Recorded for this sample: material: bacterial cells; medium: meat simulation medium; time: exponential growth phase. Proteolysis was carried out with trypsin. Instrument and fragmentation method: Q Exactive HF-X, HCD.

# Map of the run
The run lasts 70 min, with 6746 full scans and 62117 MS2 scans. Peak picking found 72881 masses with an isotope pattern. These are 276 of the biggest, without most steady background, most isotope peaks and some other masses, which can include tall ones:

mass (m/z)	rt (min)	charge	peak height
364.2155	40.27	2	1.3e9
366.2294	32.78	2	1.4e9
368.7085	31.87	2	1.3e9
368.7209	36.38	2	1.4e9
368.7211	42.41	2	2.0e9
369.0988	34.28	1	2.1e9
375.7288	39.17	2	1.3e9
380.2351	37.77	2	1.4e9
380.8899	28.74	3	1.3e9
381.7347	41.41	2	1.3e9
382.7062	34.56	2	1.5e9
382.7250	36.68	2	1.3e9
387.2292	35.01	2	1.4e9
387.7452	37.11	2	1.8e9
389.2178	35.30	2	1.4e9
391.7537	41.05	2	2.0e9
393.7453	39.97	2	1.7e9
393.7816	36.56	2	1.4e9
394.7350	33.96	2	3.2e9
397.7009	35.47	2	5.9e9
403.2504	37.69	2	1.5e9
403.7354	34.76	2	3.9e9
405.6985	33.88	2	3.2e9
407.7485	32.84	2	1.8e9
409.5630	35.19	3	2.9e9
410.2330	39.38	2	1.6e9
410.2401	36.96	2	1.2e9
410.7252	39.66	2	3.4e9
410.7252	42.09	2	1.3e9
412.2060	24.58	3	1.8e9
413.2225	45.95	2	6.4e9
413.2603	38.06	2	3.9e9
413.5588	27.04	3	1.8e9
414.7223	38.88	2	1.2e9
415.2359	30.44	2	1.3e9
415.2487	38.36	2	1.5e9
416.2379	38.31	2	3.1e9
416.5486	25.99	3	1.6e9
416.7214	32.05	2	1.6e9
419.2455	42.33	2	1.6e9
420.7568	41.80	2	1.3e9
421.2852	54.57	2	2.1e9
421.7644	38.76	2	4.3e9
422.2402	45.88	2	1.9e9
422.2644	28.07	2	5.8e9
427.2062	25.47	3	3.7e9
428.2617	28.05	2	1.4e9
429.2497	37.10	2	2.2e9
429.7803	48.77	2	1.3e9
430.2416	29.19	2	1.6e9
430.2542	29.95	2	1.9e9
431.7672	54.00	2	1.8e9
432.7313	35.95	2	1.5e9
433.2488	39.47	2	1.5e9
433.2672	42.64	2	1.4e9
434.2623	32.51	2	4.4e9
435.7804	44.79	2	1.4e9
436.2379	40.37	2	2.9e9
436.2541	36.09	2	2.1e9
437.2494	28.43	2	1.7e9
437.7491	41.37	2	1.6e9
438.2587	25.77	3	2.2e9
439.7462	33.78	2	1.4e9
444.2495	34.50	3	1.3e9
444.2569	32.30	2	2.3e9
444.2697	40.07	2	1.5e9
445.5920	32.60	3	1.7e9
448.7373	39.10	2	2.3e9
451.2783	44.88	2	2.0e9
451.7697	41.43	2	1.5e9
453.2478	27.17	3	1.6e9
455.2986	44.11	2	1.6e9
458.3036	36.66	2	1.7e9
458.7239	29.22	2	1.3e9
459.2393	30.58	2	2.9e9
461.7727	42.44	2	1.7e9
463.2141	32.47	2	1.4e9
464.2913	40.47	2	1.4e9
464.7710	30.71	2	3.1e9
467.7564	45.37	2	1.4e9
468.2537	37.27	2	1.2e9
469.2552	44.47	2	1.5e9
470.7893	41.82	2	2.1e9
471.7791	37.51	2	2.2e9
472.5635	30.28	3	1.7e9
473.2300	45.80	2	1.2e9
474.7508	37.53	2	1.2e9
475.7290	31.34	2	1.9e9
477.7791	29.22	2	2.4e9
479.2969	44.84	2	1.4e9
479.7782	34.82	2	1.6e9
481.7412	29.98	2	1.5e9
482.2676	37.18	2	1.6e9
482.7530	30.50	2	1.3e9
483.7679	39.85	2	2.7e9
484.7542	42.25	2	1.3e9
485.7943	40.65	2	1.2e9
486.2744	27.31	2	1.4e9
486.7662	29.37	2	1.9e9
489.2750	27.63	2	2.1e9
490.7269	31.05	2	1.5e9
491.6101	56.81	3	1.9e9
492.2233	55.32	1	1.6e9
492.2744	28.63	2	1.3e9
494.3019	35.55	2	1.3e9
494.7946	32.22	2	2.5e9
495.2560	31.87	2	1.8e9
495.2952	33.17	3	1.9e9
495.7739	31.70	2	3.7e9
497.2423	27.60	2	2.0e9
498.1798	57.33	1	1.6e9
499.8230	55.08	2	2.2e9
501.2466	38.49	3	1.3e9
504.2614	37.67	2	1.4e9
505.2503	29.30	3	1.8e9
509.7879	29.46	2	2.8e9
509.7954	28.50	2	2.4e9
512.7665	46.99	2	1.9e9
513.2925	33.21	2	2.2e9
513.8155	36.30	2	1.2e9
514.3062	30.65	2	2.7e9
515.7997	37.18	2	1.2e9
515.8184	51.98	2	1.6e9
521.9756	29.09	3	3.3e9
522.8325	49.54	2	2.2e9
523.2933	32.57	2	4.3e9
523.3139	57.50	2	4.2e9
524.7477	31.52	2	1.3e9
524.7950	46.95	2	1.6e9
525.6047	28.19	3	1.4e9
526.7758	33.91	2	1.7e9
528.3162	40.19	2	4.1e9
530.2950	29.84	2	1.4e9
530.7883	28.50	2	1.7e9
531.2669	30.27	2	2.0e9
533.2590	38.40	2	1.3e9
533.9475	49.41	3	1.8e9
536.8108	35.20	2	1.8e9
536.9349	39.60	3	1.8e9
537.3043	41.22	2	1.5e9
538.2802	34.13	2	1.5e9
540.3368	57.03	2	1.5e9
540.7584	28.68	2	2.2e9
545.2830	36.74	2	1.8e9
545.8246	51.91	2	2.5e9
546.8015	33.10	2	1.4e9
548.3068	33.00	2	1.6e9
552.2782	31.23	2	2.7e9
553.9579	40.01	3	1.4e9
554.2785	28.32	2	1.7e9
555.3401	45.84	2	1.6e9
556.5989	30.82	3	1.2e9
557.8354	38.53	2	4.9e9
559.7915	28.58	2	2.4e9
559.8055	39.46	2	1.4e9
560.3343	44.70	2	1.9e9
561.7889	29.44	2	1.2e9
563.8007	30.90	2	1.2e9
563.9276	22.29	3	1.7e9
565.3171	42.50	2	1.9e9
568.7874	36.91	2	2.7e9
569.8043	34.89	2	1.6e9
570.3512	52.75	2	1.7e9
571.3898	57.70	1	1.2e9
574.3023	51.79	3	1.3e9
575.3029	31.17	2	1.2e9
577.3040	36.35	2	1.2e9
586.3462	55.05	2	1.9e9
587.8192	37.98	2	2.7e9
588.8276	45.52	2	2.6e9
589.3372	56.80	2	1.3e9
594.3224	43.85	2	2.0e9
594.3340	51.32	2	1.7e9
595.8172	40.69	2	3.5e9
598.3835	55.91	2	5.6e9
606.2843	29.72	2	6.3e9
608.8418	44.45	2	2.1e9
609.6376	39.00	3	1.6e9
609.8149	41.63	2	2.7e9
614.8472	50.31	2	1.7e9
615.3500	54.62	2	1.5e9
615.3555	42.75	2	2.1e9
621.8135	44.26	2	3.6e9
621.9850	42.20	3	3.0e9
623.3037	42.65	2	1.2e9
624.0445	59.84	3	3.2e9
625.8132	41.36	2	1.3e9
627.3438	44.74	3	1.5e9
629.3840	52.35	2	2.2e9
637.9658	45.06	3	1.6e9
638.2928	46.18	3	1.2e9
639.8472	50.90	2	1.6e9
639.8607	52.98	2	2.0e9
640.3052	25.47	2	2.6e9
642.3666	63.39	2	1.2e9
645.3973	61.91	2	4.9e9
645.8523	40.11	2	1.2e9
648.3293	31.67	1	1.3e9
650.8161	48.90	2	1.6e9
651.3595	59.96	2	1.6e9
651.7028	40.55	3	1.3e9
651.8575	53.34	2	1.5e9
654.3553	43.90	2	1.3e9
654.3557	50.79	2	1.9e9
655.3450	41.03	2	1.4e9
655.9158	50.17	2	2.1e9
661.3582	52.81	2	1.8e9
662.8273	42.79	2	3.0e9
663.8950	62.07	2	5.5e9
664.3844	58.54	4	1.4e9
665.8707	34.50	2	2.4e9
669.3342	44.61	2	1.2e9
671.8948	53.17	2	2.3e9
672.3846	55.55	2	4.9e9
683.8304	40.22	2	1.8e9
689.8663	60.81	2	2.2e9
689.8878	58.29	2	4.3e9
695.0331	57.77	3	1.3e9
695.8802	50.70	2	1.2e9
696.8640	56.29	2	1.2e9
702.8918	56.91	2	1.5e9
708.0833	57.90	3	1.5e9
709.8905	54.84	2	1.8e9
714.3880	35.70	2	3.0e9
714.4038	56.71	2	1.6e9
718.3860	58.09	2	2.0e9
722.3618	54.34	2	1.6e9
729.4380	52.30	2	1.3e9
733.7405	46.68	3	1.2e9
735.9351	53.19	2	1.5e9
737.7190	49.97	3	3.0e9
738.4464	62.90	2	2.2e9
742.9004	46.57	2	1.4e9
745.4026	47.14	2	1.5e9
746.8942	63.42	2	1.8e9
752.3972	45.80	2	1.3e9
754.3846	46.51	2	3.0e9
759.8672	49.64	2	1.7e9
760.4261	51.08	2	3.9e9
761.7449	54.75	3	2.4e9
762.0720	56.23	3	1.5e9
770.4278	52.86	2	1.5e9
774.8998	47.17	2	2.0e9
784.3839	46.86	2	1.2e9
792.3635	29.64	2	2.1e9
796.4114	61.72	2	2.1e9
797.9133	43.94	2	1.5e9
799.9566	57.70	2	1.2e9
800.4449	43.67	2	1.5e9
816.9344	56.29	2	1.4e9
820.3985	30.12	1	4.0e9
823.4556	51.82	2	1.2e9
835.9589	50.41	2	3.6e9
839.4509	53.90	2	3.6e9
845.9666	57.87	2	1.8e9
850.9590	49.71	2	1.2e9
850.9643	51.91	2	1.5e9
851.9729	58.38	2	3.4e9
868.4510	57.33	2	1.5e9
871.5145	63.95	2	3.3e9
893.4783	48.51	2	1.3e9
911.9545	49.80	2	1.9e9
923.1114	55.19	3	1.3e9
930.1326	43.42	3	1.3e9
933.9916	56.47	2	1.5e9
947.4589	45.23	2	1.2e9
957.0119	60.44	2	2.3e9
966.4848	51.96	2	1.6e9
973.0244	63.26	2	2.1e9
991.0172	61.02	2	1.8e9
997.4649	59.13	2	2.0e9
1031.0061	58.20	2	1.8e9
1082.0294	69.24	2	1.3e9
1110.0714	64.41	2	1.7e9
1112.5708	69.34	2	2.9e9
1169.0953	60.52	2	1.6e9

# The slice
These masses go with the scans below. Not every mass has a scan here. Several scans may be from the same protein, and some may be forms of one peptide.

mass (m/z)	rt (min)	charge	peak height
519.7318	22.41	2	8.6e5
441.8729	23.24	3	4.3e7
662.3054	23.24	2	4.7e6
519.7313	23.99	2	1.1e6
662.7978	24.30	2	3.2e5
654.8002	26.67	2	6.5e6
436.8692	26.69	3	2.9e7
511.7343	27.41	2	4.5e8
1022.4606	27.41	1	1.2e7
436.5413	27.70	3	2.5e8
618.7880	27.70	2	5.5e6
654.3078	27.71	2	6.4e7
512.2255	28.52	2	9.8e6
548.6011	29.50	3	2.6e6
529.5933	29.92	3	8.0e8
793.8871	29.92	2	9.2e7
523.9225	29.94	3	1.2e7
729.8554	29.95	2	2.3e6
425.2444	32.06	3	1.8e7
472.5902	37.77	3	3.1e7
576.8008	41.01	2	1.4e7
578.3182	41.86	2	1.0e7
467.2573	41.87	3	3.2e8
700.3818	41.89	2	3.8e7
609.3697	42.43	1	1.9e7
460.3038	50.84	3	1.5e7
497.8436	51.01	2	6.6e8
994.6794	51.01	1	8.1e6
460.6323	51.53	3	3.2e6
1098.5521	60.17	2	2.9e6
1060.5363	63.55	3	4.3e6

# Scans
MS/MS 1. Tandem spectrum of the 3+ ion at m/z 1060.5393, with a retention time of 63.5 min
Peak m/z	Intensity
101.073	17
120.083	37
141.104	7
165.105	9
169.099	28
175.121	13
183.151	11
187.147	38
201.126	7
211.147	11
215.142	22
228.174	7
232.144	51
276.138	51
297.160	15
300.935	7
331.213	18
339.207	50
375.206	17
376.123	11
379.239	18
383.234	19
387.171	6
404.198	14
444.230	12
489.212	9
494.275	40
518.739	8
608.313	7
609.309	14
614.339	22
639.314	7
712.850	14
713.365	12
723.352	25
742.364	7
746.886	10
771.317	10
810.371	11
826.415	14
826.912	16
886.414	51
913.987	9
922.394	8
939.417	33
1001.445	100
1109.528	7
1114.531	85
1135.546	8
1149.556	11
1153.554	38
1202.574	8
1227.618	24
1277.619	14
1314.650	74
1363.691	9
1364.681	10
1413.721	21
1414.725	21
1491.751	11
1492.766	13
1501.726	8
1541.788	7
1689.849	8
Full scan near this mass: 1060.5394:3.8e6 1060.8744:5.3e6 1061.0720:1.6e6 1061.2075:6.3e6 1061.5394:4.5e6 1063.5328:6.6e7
Labelled peaks:
mz,ion
175.121,y1
232.144,y2
331.213,y3
494.275,y4
609.309,y5
723.352,y6
886.414,y7
1001.445,y8
1114.531,y9
1227.618,y10
1314.650,y11
1413.721,y12
1541.788,y13
215.142,b2
383.234,b4
1153.554,b11
1363.691,b13
1491.751,b14
1135.546,b11-H2O
187.147,a2
141.104,int(PA-CO)
169.099,int(PA)
183.151,int(IP-CO)
201.126,int(SL)
211.147,int(IP)
276.138,int(QF)
339.207,int(PLQ)
379.239,int(IPAP)
404.198,int(QFQ)
608.313,int(PAPIDN)
614.339,int(PLQFQ)
101.073,imm(Q)
120.083,imm(F)
1414.725,y12 isotope
1492.766,b14 isotope
Proposed peptide: TIPAPIDNSDEPLQFQVSLLDYNDYVGR (99%)
Protein: Large ribosomal subunit assembly factor BipA (typA, A0A2R8A0V0)
Apparently also in the isolation window: MDELMADLDDQLDQIAER [z=2] - y3 375.206, b3 376.123, b4 489.212, y10 1202.574, y13 1501.726

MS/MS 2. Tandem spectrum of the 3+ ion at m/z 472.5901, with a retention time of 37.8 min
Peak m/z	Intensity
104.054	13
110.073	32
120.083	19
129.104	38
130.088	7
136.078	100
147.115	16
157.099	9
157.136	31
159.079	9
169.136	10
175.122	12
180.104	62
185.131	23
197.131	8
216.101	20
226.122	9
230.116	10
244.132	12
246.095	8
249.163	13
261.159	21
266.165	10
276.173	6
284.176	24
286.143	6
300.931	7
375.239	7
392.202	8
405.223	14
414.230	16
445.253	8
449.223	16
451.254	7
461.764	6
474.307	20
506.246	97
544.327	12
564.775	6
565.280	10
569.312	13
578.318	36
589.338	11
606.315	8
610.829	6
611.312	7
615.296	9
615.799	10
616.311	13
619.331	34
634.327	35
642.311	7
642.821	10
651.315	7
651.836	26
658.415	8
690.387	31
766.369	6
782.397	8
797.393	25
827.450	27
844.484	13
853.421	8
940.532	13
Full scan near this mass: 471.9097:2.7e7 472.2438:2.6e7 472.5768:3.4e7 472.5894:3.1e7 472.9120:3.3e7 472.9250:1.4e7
Labelled peaks:
mz,ion
175.122,y1
375.239,y3
474.307,y4
589.338,y5
690.387,y6
827.450,y7
414.230,y7++
940.532,y8
578.318,y10++
651.836,y11++
564.775,b10++
405.223,y7-H2O++
461.764,y8-H2O++
569.312,y10-H2O++
197.131,b2-CH4SO
451.254,precursor-CH4SO+++
104.054,imm(M)
110.073,imm(H)
Proposed peptide: LM(ox)SQLHTDVSLR (99%)
Protein: Large ribosomal subunit assembly factor BipA (typA, A0A2R8A0V0)

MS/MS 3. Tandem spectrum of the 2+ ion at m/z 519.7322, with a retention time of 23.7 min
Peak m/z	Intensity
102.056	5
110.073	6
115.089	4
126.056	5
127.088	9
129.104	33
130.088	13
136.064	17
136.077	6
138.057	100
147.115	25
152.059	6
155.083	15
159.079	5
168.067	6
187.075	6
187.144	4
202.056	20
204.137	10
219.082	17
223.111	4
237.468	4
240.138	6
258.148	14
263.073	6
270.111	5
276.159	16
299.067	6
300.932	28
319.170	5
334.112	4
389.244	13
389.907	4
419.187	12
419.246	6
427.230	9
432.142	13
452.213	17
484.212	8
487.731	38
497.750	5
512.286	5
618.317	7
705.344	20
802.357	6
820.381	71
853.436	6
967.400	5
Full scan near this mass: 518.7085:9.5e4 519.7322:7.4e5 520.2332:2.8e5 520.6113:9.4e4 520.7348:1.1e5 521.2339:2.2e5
Labelled peaks:
mz,ion
147.115,y1
276.159,y2
389.244,y3
618.317,y5
705.344,y6
820.381,y7
484.212,y8++
219.082,b2
334.112,b3
129.104,y1-H2O
130.088,y1-NH3
258.148,y2-H2O
452.213,y8-CH4SO++
155.083,b2-CH4SO
270.111,b3-CH4SO
487.731,precursor-CH4SO++
432.142,int(DSND)
102.056,imm(E)
Proposed peptide: AM(ox)DSNDIEK (99%)
Protein: Large ribosomal subunit assembly factor BipA (typA, A0A2R8A0V0)

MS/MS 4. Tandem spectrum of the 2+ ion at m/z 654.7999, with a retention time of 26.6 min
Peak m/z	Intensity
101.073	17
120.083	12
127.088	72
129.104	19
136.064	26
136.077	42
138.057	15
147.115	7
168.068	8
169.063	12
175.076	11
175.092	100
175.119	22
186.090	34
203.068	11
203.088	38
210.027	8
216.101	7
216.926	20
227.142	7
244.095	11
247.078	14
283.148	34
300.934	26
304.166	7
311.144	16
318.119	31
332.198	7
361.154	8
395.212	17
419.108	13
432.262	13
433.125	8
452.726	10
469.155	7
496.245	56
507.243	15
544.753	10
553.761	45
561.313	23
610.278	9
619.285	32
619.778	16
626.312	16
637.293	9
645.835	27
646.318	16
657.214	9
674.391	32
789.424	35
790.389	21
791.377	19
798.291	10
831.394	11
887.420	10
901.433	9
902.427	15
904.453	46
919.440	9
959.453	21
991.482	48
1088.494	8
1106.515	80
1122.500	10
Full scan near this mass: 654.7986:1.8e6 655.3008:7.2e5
Labelled peaks:
mz,ion
175.119,y1
304.166,y2
432.262,y3
561.313,y4
674.391,y5
789.424,y6
395.212,y6++
904.453,y7
452.726,y7++
991.482,y8
496.245,y8++
1106.515,y9
553.761,y9++
619.285,y10++
203.088,b2
318.119,b3
887.420,y7-NH3
1088.494,y9-H2O
544.753,y9-H2O++
610.278,y10-H2O++
175.092,a2
175.076,int(DS-CO)
203.068,int(DS)
247.078,int(MD)
433.125,int(DSN(deam)D)
Proposed peptide: AMDSN(deam)DIEKER (99%)
Protein: Large ribosomal subunit assembly factor BipA (typA, A0A2R8A0V0)

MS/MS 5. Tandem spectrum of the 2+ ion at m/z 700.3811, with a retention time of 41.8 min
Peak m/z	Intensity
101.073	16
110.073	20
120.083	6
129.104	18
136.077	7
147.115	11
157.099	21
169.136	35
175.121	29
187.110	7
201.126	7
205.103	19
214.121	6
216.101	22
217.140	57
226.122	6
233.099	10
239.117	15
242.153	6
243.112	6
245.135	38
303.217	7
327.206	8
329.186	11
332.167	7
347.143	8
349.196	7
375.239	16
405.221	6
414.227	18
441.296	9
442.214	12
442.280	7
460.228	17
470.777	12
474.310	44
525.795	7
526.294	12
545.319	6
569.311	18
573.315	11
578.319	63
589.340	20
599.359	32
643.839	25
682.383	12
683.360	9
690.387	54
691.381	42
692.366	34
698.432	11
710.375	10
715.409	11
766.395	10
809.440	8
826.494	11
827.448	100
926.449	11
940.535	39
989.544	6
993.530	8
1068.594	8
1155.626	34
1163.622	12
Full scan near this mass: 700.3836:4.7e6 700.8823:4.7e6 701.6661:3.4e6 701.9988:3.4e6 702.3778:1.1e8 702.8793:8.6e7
Relative to scan 2, this peptide measures about 16.00 Da lighter. Shared peaks include that scan's y3, y4, y5, y6, y7, y7++, y8 and y10++. Shifted by that mass, divided by the ion's charge: scan 2's y11++ to 643.839.
Labelled peaks:
mz,ion
175.121,y1
375.239,y3
474.310,y4
589.340,y5
690.387,y6
827.448,y7
414.227,y7++
940.535,y8
1068.594,y9
1155.626,y10
578.319,y10++
643.839,y11++
245.135,b2
332.167,b3
460.228,b4
573.315,b5
710.375,b6
926.449,b8
809.440,y7-H2O
405.221,y7-H2O++
525.795,y9-H2O++
569.311,y10-H2O++
442.214,b4-H2O
692.366,b6-H2O
217.140,a2
545.319,a5
682.383,a6
691.381,precursor-H2O++
187.110,int(VS)
201.126,int(SL)
216.101,int(SQ)
239.117,int(HT)
242.153,int(QL)
329.186,int(SQL)
347.143,int(MSQ)
101.073,imm(Q)
110.073,imm(H)
Proposed peptide: LMSQLHTDVSLR (99%)
Protein: Large ribosomal subunit assembly factor BipA (typA, A0A2R8A0V0)

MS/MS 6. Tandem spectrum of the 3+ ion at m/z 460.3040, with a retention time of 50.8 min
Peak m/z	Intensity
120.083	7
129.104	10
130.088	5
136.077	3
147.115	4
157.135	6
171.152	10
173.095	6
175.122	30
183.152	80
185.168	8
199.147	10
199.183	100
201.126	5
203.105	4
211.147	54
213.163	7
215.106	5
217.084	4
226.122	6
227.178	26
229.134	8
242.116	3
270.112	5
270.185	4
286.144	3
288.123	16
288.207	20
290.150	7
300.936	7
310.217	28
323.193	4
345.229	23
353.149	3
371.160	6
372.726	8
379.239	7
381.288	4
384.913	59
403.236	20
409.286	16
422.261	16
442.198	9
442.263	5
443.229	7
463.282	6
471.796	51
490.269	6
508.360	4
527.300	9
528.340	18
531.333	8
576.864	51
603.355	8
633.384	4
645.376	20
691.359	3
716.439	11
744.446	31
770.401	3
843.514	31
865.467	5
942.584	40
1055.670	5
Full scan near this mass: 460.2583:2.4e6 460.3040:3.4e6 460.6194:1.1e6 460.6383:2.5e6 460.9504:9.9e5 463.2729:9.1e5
Labelled peaks:
mz,ion
175.122,y1
290.150,y2
403.236,y3
531.333,y4
645.376,y5
323.193,y5++
744.446,y6
372.726,y6++
843.514,y7
422.261,y7++
942.584,y8
471.796,y8++
1055.670,y9
528.340,y9++
576.864,y10++
384.913,y10+++
227.178,b2
463.282,y8-NH3++
199.183,a2
171.152,int(VV-CO)
183.152,int(IP-CO)
185.168,int(IV-CO)
199.147,int(VV)
211.147,int(IP)
213.163,int(IV)
310.217,int(PIV)
409.286,int(PIVV)
Proposed peptide: LIPIVVVNKIDR (99%)
Protein: Large ribosomal subunit assembly factor BipA (typA, A0A2R8A0V0)

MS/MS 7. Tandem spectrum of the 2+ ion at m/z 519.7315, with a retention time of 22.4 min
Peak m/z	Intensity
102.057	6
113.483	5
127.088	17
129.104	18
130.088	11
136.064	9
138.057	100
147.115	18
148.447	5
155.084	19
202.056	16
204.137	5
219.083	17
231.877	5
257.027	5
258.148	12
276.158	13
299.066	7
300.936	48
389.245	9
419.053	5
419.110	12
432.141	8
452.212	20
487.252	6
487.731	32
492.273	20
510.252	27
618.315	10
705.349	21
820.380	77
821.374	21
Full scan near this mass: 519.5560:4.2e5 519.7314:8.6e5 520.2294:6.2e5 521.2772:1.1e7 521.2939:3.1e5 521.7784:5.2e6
The same precursor as scan 3. Recurring here: that scan's b2, y1, y2, y3, y5, y6 and y7.
Labelled peaks:
mz,ion
147.115,y1
276.158,y2
389.245,y3
618.315,y5
705.349,y6
820.380,y7
219.083,b2
129.104,y1-H2O
130.088,y1-NH3
258.148,y2-H2O
487.252,y4-NH3
155.084,b2-CH4SO
487.731,precursor-CH4SO++
432.141,int(DSND)
102.057,imm(E)
Proposed peptide: AM(ox)DSNDIEK (99%)
Protein: Large ribosomal subunit assembly factor BipA (typA, A0A2R8A0V0)

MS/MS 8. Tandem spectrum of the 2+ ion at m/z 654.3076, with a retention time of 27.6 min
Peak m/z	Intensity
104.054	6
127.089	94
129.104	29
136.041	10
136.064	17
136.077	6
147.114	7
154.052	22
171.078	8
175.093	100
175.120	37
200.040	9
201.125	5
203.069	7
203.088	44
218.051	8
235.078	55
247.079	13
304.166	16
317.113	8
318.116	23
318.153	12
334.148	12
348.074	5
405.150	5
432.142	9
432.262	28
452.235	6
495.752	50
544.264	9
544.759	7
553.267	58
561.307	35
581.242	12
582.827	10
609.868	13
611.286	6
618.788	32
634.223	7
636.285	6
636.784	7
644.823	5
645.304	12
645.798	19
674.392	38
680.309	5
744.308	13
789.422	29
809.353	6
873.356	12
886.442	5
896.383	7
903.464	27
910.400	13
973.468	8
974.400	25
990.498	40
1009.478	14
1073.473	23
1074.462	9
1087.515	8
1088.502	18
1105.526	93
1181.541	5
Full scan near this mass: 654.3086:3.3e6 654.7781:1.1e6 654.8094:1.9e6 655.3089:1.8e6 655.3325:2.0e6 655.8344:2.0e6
Compared with scan 4, the neutral mass is about 0.98 Da lighter. Recurring here: that scan's b2, b3, y1, y2, y3, y4, y5 and y6. Shifted by that mass, divided by the ion's charge: scan 4's y7 to 903.464, y7++ to 452.235, y8 to 990.498, y8++ to 495.752, y9 to 1105.526.
Labelled peaks:
mz,ion
175.120,y1
304.166,y2
432.262,y3
561.307,y4
674.392,y5
789.422,y6
903.464,y7
452.235,y7++
990.498,y8
495.752,y8++
1105.526,y9
553.267,y9++
618.788,y10++
203.088,b2
318.116,b3
405.150,b4
634.223,b6
886.442,y7-NH3
973.468,y8-NH3
1087.515,y9-H2O
1088.502,y9-NH3
544.264,y9-H2O++
544.759,y9-NH3++
175.093,a2
645.304,precursor-H2O++
645.798,precursor-NH3++
203.069,int(DS)
247.079,int(MD)
317.113,int(DSN)
432.142,int(DSND)
104.054,imm(M)
Proposed peptide: AMDSNDIEKER (99%)
Protein: Large ribosomal subunit assembly factor BipA (typA, A0A2R8A0V0)
Apparently also in the isolation window: SM(ox)VTEYGM(ox)SDR [z=2] - b2 235.078, b3 334.148, y5 581.242, y6 744.308, y7 873.356, y8 974.400, y9 1073.473

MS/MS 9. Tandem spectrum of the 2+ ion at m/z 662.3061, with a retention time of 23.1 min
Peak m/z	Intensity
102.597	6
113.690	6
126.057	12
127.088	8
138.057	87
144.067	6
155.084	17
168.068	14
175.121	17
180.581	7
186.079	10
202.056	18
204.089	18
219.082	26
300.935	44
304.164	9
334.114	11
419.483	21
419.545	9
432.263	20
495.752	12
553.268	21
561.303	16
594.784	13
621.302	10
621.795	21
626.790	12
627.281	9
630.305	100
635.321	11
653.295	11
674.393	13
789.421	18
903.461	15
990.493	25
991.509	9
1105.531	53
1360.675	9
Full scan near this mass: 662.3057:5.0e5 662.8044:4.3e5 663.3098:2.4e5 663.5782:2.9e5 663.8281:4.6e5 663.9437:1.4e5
Relative to scan 8, this peptide measures about 16.00 Da heavier. Recurring here: scan 8's y4, y5, y6, y7, y8, y8++, y9 and y9++. Shifted by that mass, divided by the ion's charge: scan 8's b2 to 219.082, b3 to 334.114, y10++ to 626.790.
Labelled peaks:
mz,ion
175.121,y1
304.164,y2
432.263,y3
561.303,y4
674.393,y5
789.421,y6
903.461,y7
990.493,y8
495.752,y8++
1105.531,y9
553.268,y9++
626.790,y10++
219.082,b2
334.114,b3
594.784,y10-CH4SO++
155.084,b2-CH4SO
630.305,precursor-CH4SO++
653.295,precursor-H2O++
Proposed peptide: AM(ox)DSNDIEKER (99%)
Protein: Large ribosomal subunit assembly factor BipA (typA, A0A2R8A0V0)

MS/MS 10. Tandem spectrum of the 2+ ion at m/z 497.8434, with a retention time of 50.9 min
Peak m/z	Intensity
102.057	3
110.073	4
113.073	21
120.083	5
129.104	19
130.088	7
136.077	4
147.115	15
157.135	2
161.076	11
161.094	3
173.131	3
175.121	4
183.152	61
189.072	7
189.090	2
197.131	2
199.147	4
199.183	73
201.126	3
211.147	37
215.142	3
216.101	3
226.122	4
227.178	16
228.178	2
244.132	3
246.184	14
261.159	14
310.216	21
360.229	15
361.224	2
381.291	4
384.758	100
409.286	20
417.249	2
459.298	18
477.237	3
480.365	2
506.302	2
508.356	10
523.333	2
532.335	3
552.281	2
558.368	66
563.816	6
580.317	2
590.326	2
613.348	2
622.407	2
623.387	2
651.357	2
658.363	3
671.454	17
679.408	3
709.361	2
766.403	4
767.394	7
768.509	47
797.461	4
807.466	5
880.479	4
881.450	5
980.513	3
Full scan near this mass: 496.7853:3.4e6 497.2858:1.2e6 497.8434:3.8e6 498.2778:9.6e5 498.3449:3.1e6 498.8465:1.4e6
Compared with scan 6, this peptide measures about 384.22 Da lighter. Recurring here: that scan's b2. Shifted by that mass: that scan's y4 to 147.115 (y1 here), y5 to 261.159 (y2 here), y6 to 360.229 (y3 here), y7 to 459.298 (y4 here), y8 to 558.368 (y5 here).
Labelled peaks:
mz,ion
147.115,y1
261.159,y2
360.229,y3
459.298,y4
558.368,y5
671.454,y6
768.509,y7
384.758,y7++
227.178,b2
129.104,y1-H2O
130.088,y1-NH3
244.132,y2-NH3
199.183,a2
183.152,int(IP-CO)
199.147,int(VV)
211.147,int(IP)
310.216,int(PIV)
409.286,int(PIVV)
508.356,int(PIVVV)
Proposed peptide: LIPIVVVNK (99%)
Protein: Large ribosomal subunit assembly factor BipA (typA, A0A2R8A0V0)

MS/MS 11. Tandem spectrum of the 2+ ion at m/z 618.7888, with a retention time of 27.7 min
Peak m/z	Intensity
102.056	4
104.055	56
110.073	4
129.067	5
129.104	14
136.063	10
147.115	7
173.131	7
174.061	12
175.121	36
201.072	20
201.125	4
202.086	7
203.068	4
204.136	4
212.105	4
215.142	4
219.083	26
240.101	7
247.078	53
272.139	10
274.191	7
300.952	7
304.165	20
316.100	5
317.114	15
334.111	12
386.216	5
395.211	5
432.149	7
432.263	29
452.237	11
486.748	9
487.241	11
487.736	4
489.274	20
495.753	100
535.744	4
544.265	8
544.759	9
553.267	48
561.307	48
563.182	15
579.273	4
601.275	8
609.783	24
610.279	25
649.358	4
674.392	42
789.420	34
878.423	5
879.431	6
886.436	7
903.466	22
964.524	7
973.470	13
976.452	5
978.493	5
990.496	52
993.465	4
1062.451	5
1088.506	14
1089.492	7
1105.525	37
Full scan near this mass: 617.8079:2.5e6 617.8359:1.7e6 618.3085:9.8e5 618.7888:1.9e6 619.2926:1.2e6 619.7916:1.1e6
Compared with scan 8, this peptide measures about 71.04 Da lighter. The two peak together, so the shorter may have broken off the longer in the ion source. Recurring here: scan 8's y5, y6, y7, y7++, y8, y8++, y9 and y9++. Shifted by that mass: that scan's b3 to 247.078 (b2 here), b4 to 334.111 (b3 here), b6 to 563.182 (b5 here).
Labelled peaks:
mz,ion
175.121,y1
304.165,y2
432.263,y3
561.307,y4
674.392,y5
789.420,y6
395.211,y6++
903.466,y7
452.237,y7++
990.496,y8
495.753,y8++
1105.525,y9
553.267,y9++
247.078,b2
334.111,b3
563.182,b5
1062.451,b9
886.436,y7-NH3
973.470,y8-NH3
486.748,y8-H2O++
487.241,y8-NH3++
1088.506,y9-NH3
544.265,y9-H2O++
544.759,y9-NH3++
316.100,b3-H2O
219.083,a2
609.783,precursor-H2O++
610.279,precursor-NH3++
202.086,int(SN)
203.068,int(DS)
317.114,int(DSN)
102.056,imm(E)
104.055,imm(M)
Proposed peptide: MDSNDIEKER (99%)
Protein: Large ribosomal subunit assembly factor BipA (typA, A0A2R8A0V0)

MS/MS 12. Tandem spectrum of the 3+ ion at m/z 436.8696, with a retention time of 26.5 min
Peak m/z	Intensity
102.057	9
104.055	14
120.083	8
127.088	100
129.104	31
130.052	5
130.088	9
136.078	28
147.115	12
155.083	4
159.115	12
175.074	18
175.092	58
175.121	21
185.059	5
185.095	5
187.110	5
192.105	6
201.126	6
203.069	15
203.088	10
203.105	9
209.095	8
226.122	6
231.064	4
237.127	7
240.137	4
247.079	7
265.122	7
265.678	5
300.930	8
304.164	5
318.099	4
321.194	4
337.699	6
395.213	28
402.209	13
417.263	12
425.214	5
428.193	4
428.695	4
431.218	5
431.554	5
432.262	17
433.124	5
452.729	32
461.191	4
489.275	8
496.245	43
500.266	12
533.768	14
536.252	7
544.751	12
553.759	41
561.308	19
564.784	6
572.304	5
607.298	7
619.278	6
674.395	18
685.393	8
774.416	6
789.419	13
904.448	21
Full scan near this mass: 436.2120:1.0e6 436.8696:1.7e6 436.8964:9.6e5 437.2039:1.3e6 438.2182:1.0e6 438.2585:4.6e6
Same neutral mass as scan 4, in a different charge state and at about the same time. Recurring here: scan 4's y5, y6, y6++, y7, y7++, y8++, y9++ and y10++.
Labelled peaks:
mz,ion
175.121,y1
304.164,y2
432.262,y3
561.308,y4
674.395,y5
337.699,y5++
789.419,y6
395.213,y6++
904.448,y7
452.729,y7++
496.245,y8++
553.759,y9++
619.278,y10++
203.088,b2
544.751,y9-H2O++
175.092,a2
175.074,int(DS-CO)
185.059,int(DS-H2O)
203.069,int(DS)
231.064,int(N(deam)D)
247.079,int(MD)
318.099,int(DSN(deam))
433.124,int(DSN(deam)D)
102.057,imm(E)
104.055,imm(M)
Proposed peptide: AMDSN(deam)DIEKER (99%)
Protein: Large ribosomal subunit assembly factor BipA (typA, A0A2R8A0V0)

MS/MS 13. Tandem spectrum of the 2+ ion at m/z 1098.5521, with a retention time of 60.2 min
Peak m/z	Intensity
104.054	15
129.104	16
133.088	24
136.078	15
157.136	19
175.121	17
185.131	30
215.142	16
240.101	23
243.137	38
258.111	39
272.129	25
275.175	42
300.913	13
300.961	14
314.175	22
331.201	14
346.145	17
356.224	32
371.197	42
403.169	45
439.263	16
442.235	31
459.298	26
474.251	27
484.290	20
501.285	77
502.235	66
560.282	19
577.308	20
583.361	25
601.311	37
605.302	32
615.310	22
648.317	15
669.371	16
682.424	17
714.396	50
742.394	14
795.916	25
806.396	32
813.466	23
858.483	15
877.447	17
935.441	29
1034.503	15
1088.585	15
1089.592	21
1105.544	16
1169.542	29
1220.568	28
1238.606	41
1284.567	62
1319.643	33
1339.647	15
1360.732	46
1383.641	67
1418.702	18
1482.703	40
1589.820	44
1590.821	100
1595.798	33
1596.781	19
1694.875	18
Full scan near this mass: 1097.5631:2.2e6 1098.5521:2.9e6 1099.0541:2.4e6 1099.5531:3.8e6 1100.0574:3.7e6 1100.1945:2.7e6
Labelled peaks:
mz,ion
175.121,y1
501.285,y4
648.317,y5
806.396,y7
935.441,y8
1169.542,y10
1284.567,y11
1383.641,y12
1482.703,y13
1595.798,y14
1694.875,y15
346.145,b3
403.169,b4
502.235,b5
601.311,b6
714.396,b7
813.466,b8
742.394,y7-CH4SO
1034.503,y9-CH4SO
1105.544,y10-CH4SO
1220.568,y11-CH4SO
1319.643,y12-CH4SO
272.129,int(VDG)
371.197,int(VDGV)
104.054,imm(M)
136.078,imm(Y)
Proposed peptide: MVDGVVLVVDAYEGTM(ox)PQTR (99%)
Protein: Large ribosomal subunit assembly factor BipA (typA, A0A2R8A0V0)
Apparently also in the isolation window: ALEQYPFEQMVENGVAIGAK [z=2] - b2 185.131, y3 275.175, b3 314.175, b4 442.235, y5 459.298, b5 605.302, y9 858.483, y11 1088.585, y15 1589.820

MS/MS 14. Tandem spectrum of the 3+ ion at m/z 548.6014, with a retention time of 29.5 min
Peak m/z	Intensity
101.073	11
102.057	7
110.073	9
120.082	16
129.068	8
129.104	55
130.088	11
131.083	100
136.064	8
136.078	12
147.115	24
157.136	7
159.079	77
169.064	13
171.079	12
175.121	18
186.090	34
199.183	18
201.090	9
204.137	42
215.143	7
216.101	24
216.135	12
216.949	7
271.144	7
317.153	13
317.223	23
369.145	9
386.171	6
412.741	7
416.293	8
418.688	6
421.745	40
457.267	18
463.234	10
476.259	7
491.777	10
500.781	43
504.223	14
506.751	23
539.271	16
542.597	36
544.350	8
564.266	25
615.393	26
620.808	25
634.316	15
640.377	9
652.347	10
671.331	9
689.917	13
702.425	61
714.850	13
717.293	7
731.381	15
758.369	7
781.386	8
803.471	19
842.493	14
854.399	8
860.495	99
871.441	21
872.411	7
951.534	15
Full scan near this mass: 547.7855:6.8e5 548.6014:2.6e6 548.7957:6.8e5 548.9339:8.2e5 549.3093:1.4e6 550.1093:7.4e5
Labelled peaks:
mz,ion
175.121,y1
731.381,y6
463.234,y7++
506.751,y8++
564.266,y9++
620.808,y10++
671.331,y11++
714.850,y12++
758.369,y13++
216.101,b2
386.171,b4-H2O
101.073,a1
542.597,precursor-H2O+++
102.057,imm(E)
110.073,imm(H)
Proposed peptide: QSSTLDSH(cam)NELAER (90%)
Protein: Large ribosomal subunit assembly factor BipA (typA, A0A2R8A0V0)

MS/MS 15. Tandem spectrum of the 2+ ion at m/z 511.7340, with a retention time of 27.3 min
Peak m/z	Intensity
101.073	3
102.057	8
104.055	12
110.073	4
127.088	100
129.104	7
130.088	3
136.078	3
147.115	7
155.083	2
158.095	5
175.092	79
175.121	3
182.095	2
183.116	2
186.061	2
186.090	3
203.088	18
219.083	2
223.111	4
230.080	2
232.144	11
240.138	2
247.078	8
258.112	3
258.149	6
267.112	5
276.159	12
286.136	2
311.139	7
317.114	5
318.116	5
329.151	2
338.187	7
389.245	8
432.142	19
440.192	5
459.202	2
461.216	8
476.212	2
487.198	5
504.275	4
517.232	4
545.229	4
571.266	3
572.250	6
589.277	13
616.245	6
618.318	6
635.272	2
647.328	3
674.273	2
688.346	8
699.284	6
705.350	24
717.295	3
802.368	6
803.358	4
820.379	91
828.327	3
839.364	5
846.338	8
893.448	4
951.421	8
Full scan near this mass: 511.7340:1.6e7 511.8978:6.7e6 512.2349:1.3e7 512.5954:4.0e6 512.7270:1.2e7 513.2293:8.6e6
Compared with scan 7, the neutral mass is about 16.00 Da lighter. Shared peaks include scan 7's y1, y2, y3, y5, y6 and y7. Shifted by that mass: that scan's b2 to 203.088.
Labelled peaks:
mz,ion
147.115,y1
276.159,y2
389.245,y3
504.275,y4
618.318,y5
705.350,y6
820.379,y7
951.421,y8
476.212,y8++
203.088,b2
318.116,b3
129.104,y1-H2O
130.088,y1-NH3
258.149,y2-H2O
802.368,y7-H2O
803.358,y7-NH3
175.092,a2
219.083,int(MD-CO)
230.080,int(ND)
247.078,int(MD)
317.114,int(DSN)
432.142,int(DSND)
102.057,imm(E)
104.055,imm(M)
Proposed peptide: AMDSNDIEK (99%)
Protein: Large ribosomal subunit assembly factor BipA (typA, A0A2R8A0V0)

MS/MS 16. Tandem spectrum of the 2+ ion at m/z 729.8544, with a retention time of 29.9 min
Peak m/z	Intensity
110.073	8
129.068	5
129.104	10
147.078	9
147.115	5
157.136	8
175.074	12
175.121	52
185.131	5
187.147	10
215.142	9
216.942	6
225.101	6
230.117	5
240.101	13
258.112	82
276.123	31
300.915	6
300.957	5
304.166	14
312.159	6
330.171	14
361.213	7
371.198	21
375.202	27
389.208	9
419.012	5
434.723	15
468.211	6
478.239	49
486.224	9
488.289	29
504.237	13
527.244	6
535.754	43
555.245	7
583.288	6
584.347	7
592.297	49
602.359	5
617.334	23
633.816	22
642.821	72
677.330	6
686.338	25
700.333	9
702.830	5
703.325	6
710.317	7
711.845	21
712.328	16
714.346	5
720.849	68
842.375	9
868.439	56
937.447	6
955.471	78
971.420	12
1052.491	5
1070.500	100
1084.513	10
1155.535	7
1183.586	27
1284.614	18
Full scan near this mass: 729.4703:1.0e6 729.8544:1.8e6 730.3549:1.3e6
Labelled peaks:
mz,ion
175.121,y1
304.166,y2
375.202,y3
488.289,y4
617.334,y5
868.439,y7
434.723,y7++
955.471,y8
478.239,y8++
1070.500,y9
535.754,y9++
1183.586,y10
592.297,y10++
642.821,y11++
686.338,y12++
175.074,b2
276.123,b3
389.208,b4
504.237,b5
842.375,b8
971.420,b9
1084.513,b10
1155.535,b11
714.346,y6-NH3
1052.491,y9-H2O
527.244,y9-NH3++
583.288,y10-H2O++
633.816,y11-H2O++
677.330,y12-H2O++
258.112,b3-H2O
371.198,b4-H2O
486.224,b5-H2O
710.317,b7-H2O
147.078,a2
361.213,a4
720.849,precursor-H2O++
157.136,int(LA-CO)
185.131,int(LA)
187.147,int(TL-CO)
215.142,int(TL)
225.101,int(SH)
312.159,int(TLD-H2O)
330.171,int(TLD)
110.073,imm(H)
Proposed peptide: SSTLDSHNELAER (99%)
Protein: Large ribosomal subunit assembly factor BipA (typA, A0A2R8A0V0)

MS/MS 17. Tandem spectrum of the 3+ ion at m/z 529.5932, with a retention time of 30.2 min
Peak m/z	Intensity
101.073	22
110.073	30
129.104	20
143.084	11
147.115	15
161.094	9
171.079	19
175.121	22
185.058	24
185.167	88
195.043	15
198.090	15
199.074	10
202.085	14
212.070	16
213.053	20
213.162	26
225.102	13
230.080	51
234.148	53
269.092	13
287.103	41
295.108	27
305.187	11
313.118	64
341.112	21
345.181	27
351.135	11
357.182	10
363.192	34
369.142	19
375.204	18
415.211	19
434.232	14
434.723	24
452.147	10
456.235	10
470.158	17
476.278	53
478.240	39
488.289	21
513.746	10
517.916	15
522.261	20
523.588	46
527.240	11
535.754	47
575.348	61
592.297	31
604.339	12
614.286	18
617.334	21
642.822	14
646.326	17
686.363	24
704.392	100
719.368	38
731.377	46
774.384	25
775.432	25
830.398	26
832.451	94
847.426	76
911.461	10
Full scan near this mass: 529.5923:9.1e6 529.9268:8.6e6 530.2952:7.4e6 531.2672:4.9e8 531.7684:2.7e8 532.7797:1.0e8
Compared with scan 14, the neutral mass is about 57.02 Da lighter. Recurring here: scan 14's y1 and y6. Shifted by that mass, divided by the ion's charge: scan 14's y7++ to 434.723, y8++ to 478.240, y9++ to 535.754, y10++ to 592.297, y11++ to 642.822.
Labelled peaks:
mz,ion
175.121,y1
375.204,y3
488.289,y4
617.334,y5
731.377,y6
434.723,y7++
478.240,y8++
535.754,y9++
592.297,y10++
642.822,y11++
527.240,y9-NH3++
198.090,b2-H2O
199.074,b2-NH3
614.286,b6-H2O
101.073,a1
523.588,precursor-H2O+++
357.182,int(NEL)
110.073,imm(H)
Proposed peptide: QSSTLDSHNELAER (99%)
Protein: Large ribosomal subunit assembly factor BipA (typA, A0A2R8A0V0)
Apparently also in the isolation window: VIQDAVEGTK [z=2] - y1 147.115, b2 213.162, y3 305.187, y4 434.232, y6 604.339, y7 719.368, y8 847.426

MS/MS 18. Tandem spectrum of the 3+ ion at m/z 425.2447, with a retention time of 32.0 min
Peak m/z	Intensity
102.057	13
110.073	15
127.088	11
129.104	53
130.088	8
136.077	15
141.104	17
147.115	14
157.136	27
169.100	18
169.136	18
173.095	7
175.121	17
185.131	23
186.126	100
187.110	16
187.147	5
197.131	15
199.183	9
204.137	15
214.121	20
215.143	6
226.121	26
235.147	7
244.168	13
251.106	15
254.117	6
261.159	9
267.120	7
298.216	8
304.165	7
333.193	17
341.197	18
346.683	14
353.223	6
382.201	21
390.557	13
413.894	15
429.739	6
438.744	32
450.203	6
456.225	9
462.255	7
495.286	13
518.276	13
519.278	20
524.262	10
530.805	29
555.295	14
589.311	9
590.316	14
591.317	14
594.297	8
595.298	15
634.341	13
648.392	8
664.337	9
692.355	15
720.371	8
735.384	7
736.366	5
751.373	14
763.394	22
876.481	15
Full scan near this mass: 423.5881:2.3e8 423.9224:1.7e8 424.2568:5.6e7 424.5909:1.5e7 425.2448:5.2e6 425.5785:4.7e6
Labelled peaks:
mz,ion
147.115,y1
204.137,y2
341.197,y3
456.225,y4
555.295,y5
692.355,y6
346.683,y6++
763.394,y7
382.201,y7++
876.481,y8
438.744,y8++
495.286,y9++
530.805,y10++
214.121,b2
129.104,y1-H2O
130.088,y1-NH3
187.110,y2-NH3
429.739,y8-H2O++
186.126,a2
157.136,int(AI-CO)
185.131,int(AI)
298.216,int(AII)
110.073,imm(H)
Proposed peptide: NVAIIAHVDHGK (99%)
Protein: Large ribosomal subunit assembly factor BipA (typA, A0A2R8A0V0)

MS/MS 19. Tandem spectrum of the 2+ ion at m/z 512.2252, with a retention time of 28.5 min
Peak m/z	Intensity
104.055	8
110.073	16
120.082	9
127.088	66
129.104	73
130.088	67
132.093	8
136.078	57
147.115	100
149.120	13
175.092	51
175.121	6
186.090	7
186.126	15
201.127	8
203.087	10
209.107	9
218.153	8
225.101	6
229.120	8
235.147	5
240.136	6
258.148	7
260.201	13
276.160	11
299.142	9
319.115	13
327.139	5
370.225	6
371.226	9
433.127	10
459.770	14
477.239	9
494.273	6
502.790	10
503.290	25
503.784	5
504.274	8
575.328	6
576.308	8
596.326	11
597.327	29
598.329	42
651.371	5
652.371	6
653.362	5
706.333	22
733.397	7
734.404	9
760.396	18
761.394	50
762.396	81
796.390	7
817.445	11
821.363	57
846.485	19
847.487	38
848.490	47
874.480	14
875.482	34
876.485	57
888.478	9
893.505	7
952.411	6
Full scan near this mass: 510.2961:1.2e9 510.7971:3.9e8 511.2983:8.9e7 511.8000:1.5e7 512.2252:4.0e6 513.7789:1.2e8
Relative to scan 15, this peptide measures about 0.98 Da heavier. Recurring here: that scan's b2, y1, y2 and y4. Moved by the same mass: scan 15's y6 to 706.333, y7 to 821.363, y8 to 952.411.
Labelled peaks:
mz,ion
147.115,y1
276.160,y2
504.274,y4
706.333,y6
821.363,y7
952.411,y8
203.087,b2
129.104,y1-H2O
130.088,y1-NH3
258.148,y2-H2O
175.092,a2
433.127,int(DSN(deam)D)
104.055,imm(M)
Proposed peptide: AMDSN(deam)DIEK (95%)
Protein: Large ribosomal subunit assembly factor BipA (typA, A0A2R8A0V0)

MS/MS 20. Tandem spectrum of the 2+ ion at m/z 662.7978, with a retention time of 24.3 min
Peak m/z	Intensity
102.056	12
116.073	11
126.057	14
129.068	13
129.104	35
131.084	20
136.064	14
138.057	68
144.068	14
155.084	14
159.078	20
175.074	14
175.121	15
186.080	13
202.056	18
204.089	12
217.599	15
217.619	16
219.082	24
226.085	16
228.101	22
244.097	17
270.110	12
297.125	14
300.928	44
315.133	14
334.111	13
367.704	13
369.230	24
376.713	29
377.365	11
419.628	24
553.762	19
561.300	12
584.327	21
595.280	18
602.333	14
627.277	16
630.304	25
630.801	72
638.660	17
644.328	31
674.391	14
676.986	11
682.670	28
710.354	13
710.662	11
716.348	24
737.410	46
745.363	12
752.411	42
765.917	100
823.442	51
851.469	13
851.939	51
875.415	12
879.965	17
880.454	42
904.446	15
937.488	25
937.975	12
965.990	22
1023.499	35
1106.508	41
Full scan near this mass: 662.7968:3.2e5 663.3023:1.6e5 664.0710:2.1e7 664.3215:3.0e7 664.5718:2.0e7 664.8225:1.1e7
Against scan 9, the neutral mass is about 0.98 Da heavier. Recurring here: scan 9's b2, b3, y1, y4 and y5. Moved by the same mass, divided by the ion's charge: scan 9's y7 to 904.446, y9 to 1106.508, y9++ to 553.762, y10++ to 627.277.
Labelled peaks:
mz,ion
175.121,y1
561.300,y4
674.391,y5
904.446,y7
1106.508,y9
553.762,y9++
627.277,y10++
219.082,b2
334.111,b3
595.280,y10-CH4SO++
155.084,b2-CH4SO
270.110,b3-CH4SO
102.056,imm(E)
Proposed peptide: AM(ox)DSN(deam)DIEKER (80%)
Protein: Large ribosomal subunit assembly factor BipA (typA, A0A2R8A0V0), if the peptide is right

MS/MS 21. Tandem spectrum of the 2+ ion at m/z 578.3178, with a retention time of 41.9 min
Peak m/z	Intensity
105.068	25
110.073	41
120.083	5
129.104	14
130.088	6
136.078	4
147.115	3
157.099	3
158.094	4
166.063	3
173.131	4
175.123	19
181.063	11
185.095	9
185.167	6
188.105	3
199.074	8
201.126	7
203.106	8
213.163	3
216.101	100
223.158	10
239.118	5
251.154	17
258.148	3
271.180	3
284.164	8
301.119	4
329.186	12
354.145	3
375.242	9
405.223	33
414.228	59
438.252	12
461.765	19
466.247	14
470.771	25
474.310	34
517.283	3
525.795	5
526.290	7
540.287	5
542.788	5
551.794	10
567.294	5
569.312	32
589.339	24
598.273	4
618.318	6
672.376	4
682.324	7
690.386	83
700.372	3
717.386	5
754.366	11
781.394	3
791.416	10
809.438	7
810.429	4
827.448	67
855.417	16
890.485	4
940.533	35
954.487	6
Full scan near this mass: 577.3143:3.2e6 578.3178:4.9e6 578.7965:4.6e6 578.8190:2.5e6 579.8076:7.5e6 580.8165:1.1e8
Relative to scan 5, this peptide measures about 244.13 Da lighter. The two peak together, so the shorter may have broken off the longer in the ion source. Shared peaks include that scan's y1, y3, y4, y5, y6, y7, y7++ and y8. Shifted by that mass: scan 5's b4 to 216.101 (b2 here), b5 to 329.186 (b3 here), b6 to 466.247 (b4 here), b8 to 682.324 (b6 here).
Labelled peaks:
mz,ion
175.123,y1
375.242,y3
474.310,y4
589.339,y5
690.386,y6
827.448,y7
414.228,y7++
940.533,y8
470.771,y8++
216.101,b2
329.186,b3
466.247,b4
567.294,b5
682.324,b6
781.394,b7
158.094,y1-NH3
271.180,y2-NH3
672.376,y6-H2O
809.438,y7-H2O
810.429,y7-NH3
405.223,y7-H2O++
461.765,y8-H2O++
525.795,y9-H2O++
526.290,y9-NH3++
199.074,b2-NH3
188.105,a2
438.252,a4
569.312,precursor-H2O++
173.131,int(SL-CO)
201.126,int(SL)
223.158,int(LH-CO)
239.118,int(HT)
251.154,int(LH)
354.145,int(HTD)
110.073,imm(H)
Proposed peptide: SQLHTDVSLR (99%)
Protein: Large ribosomal subunit assembly factor BipA (typA, A0A2R8A0V0)

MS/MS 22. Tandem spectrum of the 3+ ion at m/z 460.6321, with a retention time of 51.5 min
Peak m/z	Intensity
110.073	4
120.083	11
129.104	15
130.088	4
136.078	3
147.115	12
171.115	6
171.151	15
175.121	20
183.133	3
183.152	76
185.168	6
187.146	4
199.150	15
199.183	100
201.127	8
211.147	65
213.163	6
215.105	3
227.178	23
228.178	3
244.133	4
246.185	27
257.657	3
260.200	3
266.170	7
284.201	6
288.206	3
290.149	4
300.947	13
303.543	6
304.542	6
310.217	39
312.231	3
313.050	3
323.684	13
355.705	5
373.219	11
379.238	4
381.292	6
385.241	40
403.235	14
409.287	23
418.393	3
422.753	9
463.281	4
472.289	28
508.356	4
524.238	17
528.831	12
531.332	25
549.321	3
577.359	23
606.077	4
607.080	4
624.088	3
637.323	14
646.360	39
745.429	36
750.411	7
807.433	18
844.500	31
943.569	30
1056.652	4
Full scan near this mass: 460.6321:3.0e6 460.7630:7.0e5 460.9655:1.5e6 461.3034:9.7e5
Against scan 6, this peptide measures about 0.98 Da heavier. Recurring here: that scan's b2, y1, y2, y3 and y4. Moved by the same mass, divided by the ion's charge: that scan's y5 to 646.360, y5++ to 323.684, y6 to 745.429, y6++ to 373.219, y7 to 844.500.
Labelled peaks:
mz,ion
175.121,y1
290.149,y2
403.235,y3
531.332,y4
266.170,y4++
646.360,y5
323.684,y5++
745.429,y6
373.219,y6++
844.500,y7
422.753,y7++
943.569,y8
472.289,y8++
1056.652,y9
528.831,y9++
577.359,y10++
385.241,y10+++
227.178,b2
257.657,y4-NH3++
463.281,y8-H2O++
199.183,a2
183.152,int(IP-CO)
185.168,int(IV-CO)
211.147,int(IP)
213.163,int(IV)
215.105,int(VN(deam))
244.133,int(N(deam)K)
310.217,int(PIV)
312.231,int(IVV)
409.287,int(PIVV)
508.356,int(PIVVV)
Proposed peptide: LIPIVVVN(deam)KIDR (99%)
Protein: Large ribosomal subunit assembly factor BipA (typA, A0A2R8A0V0)

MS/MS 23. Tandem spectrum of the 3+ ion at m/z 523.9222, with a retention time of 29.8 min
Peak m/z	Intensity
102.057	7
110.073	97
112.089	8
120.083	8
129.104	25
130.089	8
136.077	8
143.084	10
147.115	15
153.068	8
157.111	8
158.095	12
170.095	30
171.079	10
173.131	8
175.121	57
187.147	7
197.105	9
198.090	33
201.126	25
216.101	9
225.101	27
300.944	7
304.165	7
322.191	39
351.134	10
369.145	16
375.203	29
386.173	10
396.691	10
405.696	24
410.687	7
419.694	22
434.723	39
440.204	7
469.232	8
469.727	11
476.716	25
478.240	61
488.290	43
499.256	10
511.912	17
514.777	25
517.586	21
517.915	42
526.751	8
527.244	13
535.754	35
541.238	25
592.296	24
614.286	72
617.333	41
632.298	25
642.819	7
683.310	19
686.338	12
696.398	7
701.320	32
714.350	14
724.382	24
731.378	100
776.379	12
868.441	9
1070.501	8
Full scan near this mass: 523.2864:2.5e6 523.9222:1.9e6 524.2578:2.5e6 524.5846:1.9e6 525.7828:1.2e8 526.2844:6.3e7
Compared with scan 17, the neutral mass is about 17.01 Da lighter. Shared peaks include that scan's y4, y5, y6, y7++, y8++, y9++, y10++ and y11++.
Labelled peaks:
mz,ion
175.121,y1
304.165,y2
375.203,y3
488.290,y4
617.333,y5
731.378,y6
868.441,y7
434.723,y7++
478.240,y8++
1070.501,y9
535.754,y9++
592.296,y10++
642.819,y11++
686.338,y12++
157.111,y1-H2O
158.095,y1-NH3
714.350,y6-NH3
469.232,y8-H2O++
469.727,y8-NH3++
526.751,y9-H2O++
527.244,y9-NH3++
369.145,b4-H2O
171.079,a2
517.915,precursor-H2O+++
197.105,int(SH-CO)
225.101,int(SH)
102.057,imm(E)
110.073,imm(H)
112.089,imm(R-NH3)
Proposed peptide: (pyro)-QSSTLDSHNELAER (90%)
Protein: Large ribosomal subunit assembly factor BipA (typA, A0A2R8A0V0)

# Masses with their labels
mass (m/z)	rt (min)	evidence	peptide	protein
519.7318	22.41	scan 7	AM(ox)DSNDIEK	typA
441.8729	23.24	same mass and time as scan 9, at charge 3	AM(ox)DSNDIEKER	typA
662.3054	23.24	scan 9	AM(ox)DSNDIEKER	typA
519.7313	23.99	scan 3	AM(ox)DSNDIEK	typA
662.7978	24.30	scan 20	AM(ox)DSN(deam)DIEKER (uncertain)	typA, if the peptide is right
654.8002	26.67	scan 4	AMDSN(deam)DIEKER	typA
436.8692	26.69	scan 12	AMDSN(deam)DIEKER	typA
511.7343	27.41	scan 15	AMDSNDIEK	typA
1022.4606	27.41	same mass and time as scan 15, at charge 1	AMDSNDIEK	typA
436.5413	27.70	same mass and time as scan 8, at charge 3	AMDSNDIEKER	typA
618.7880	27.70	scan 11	MDSNDIEKER	typA
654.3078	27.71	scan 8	AMDSNDIEKER	typA
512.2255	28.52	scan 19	AMDSN(deam)DIEK	typA
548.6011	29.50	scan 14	QSSTLDSH(cam)NELAER	typA
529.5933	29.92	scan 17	QSSTLDSHNELAER	typA
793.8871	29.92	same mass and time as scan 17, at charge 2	QSSTLDSHNELAER	typA
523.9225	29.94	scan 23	(pyro)-QSSTLDSHNELAER	typA
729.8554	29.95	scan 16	SSTLDSHNELAER	typA
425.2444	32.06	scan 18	NVAIIAHVDHGK	typA
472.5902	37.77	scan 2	LM(ox)SQLHTDVSLR	typA
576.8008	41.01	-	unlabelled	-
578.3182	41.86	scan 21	SQLHTDVSLR	typA
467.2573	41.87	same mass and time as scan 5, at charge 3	LMSQLHTDVSLR	typA
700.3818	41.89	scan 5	LMSQLHTDVSLR	typA
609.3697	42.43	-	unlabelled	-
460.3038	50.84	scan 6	LIPIVVVNKIDR	typA
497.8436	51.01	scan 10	LIPIVVVNK	typA
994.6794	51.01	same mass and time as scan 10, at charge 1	LIPIVVVNK	typA
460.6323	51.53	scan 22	LIPIVVVN(deam)KIDR	typA
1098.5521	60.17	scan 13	MVDGVVLVVDAYEGTM(ox)PQTR	typA
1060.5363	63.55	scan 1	TIPAPIDNSDEPLQFQVSLLDYNDYVGR	typA

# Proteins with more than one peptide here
- Scans 1, 2, 3, 4, 5, 6, 7, 8, 9, 10, 11, 12, 13, 14, 15, 16, 17, 18, 19, 21, 22 and 23: 12 peptides of Large ribosomal subunit assembly factor BipA (typA, A0A2R8A0V0). These scans cover residues 9-20, 30-54, 93-112, 123-134, 197-224 and 339-350 of its 614 residues. Scan 20 may belong here too.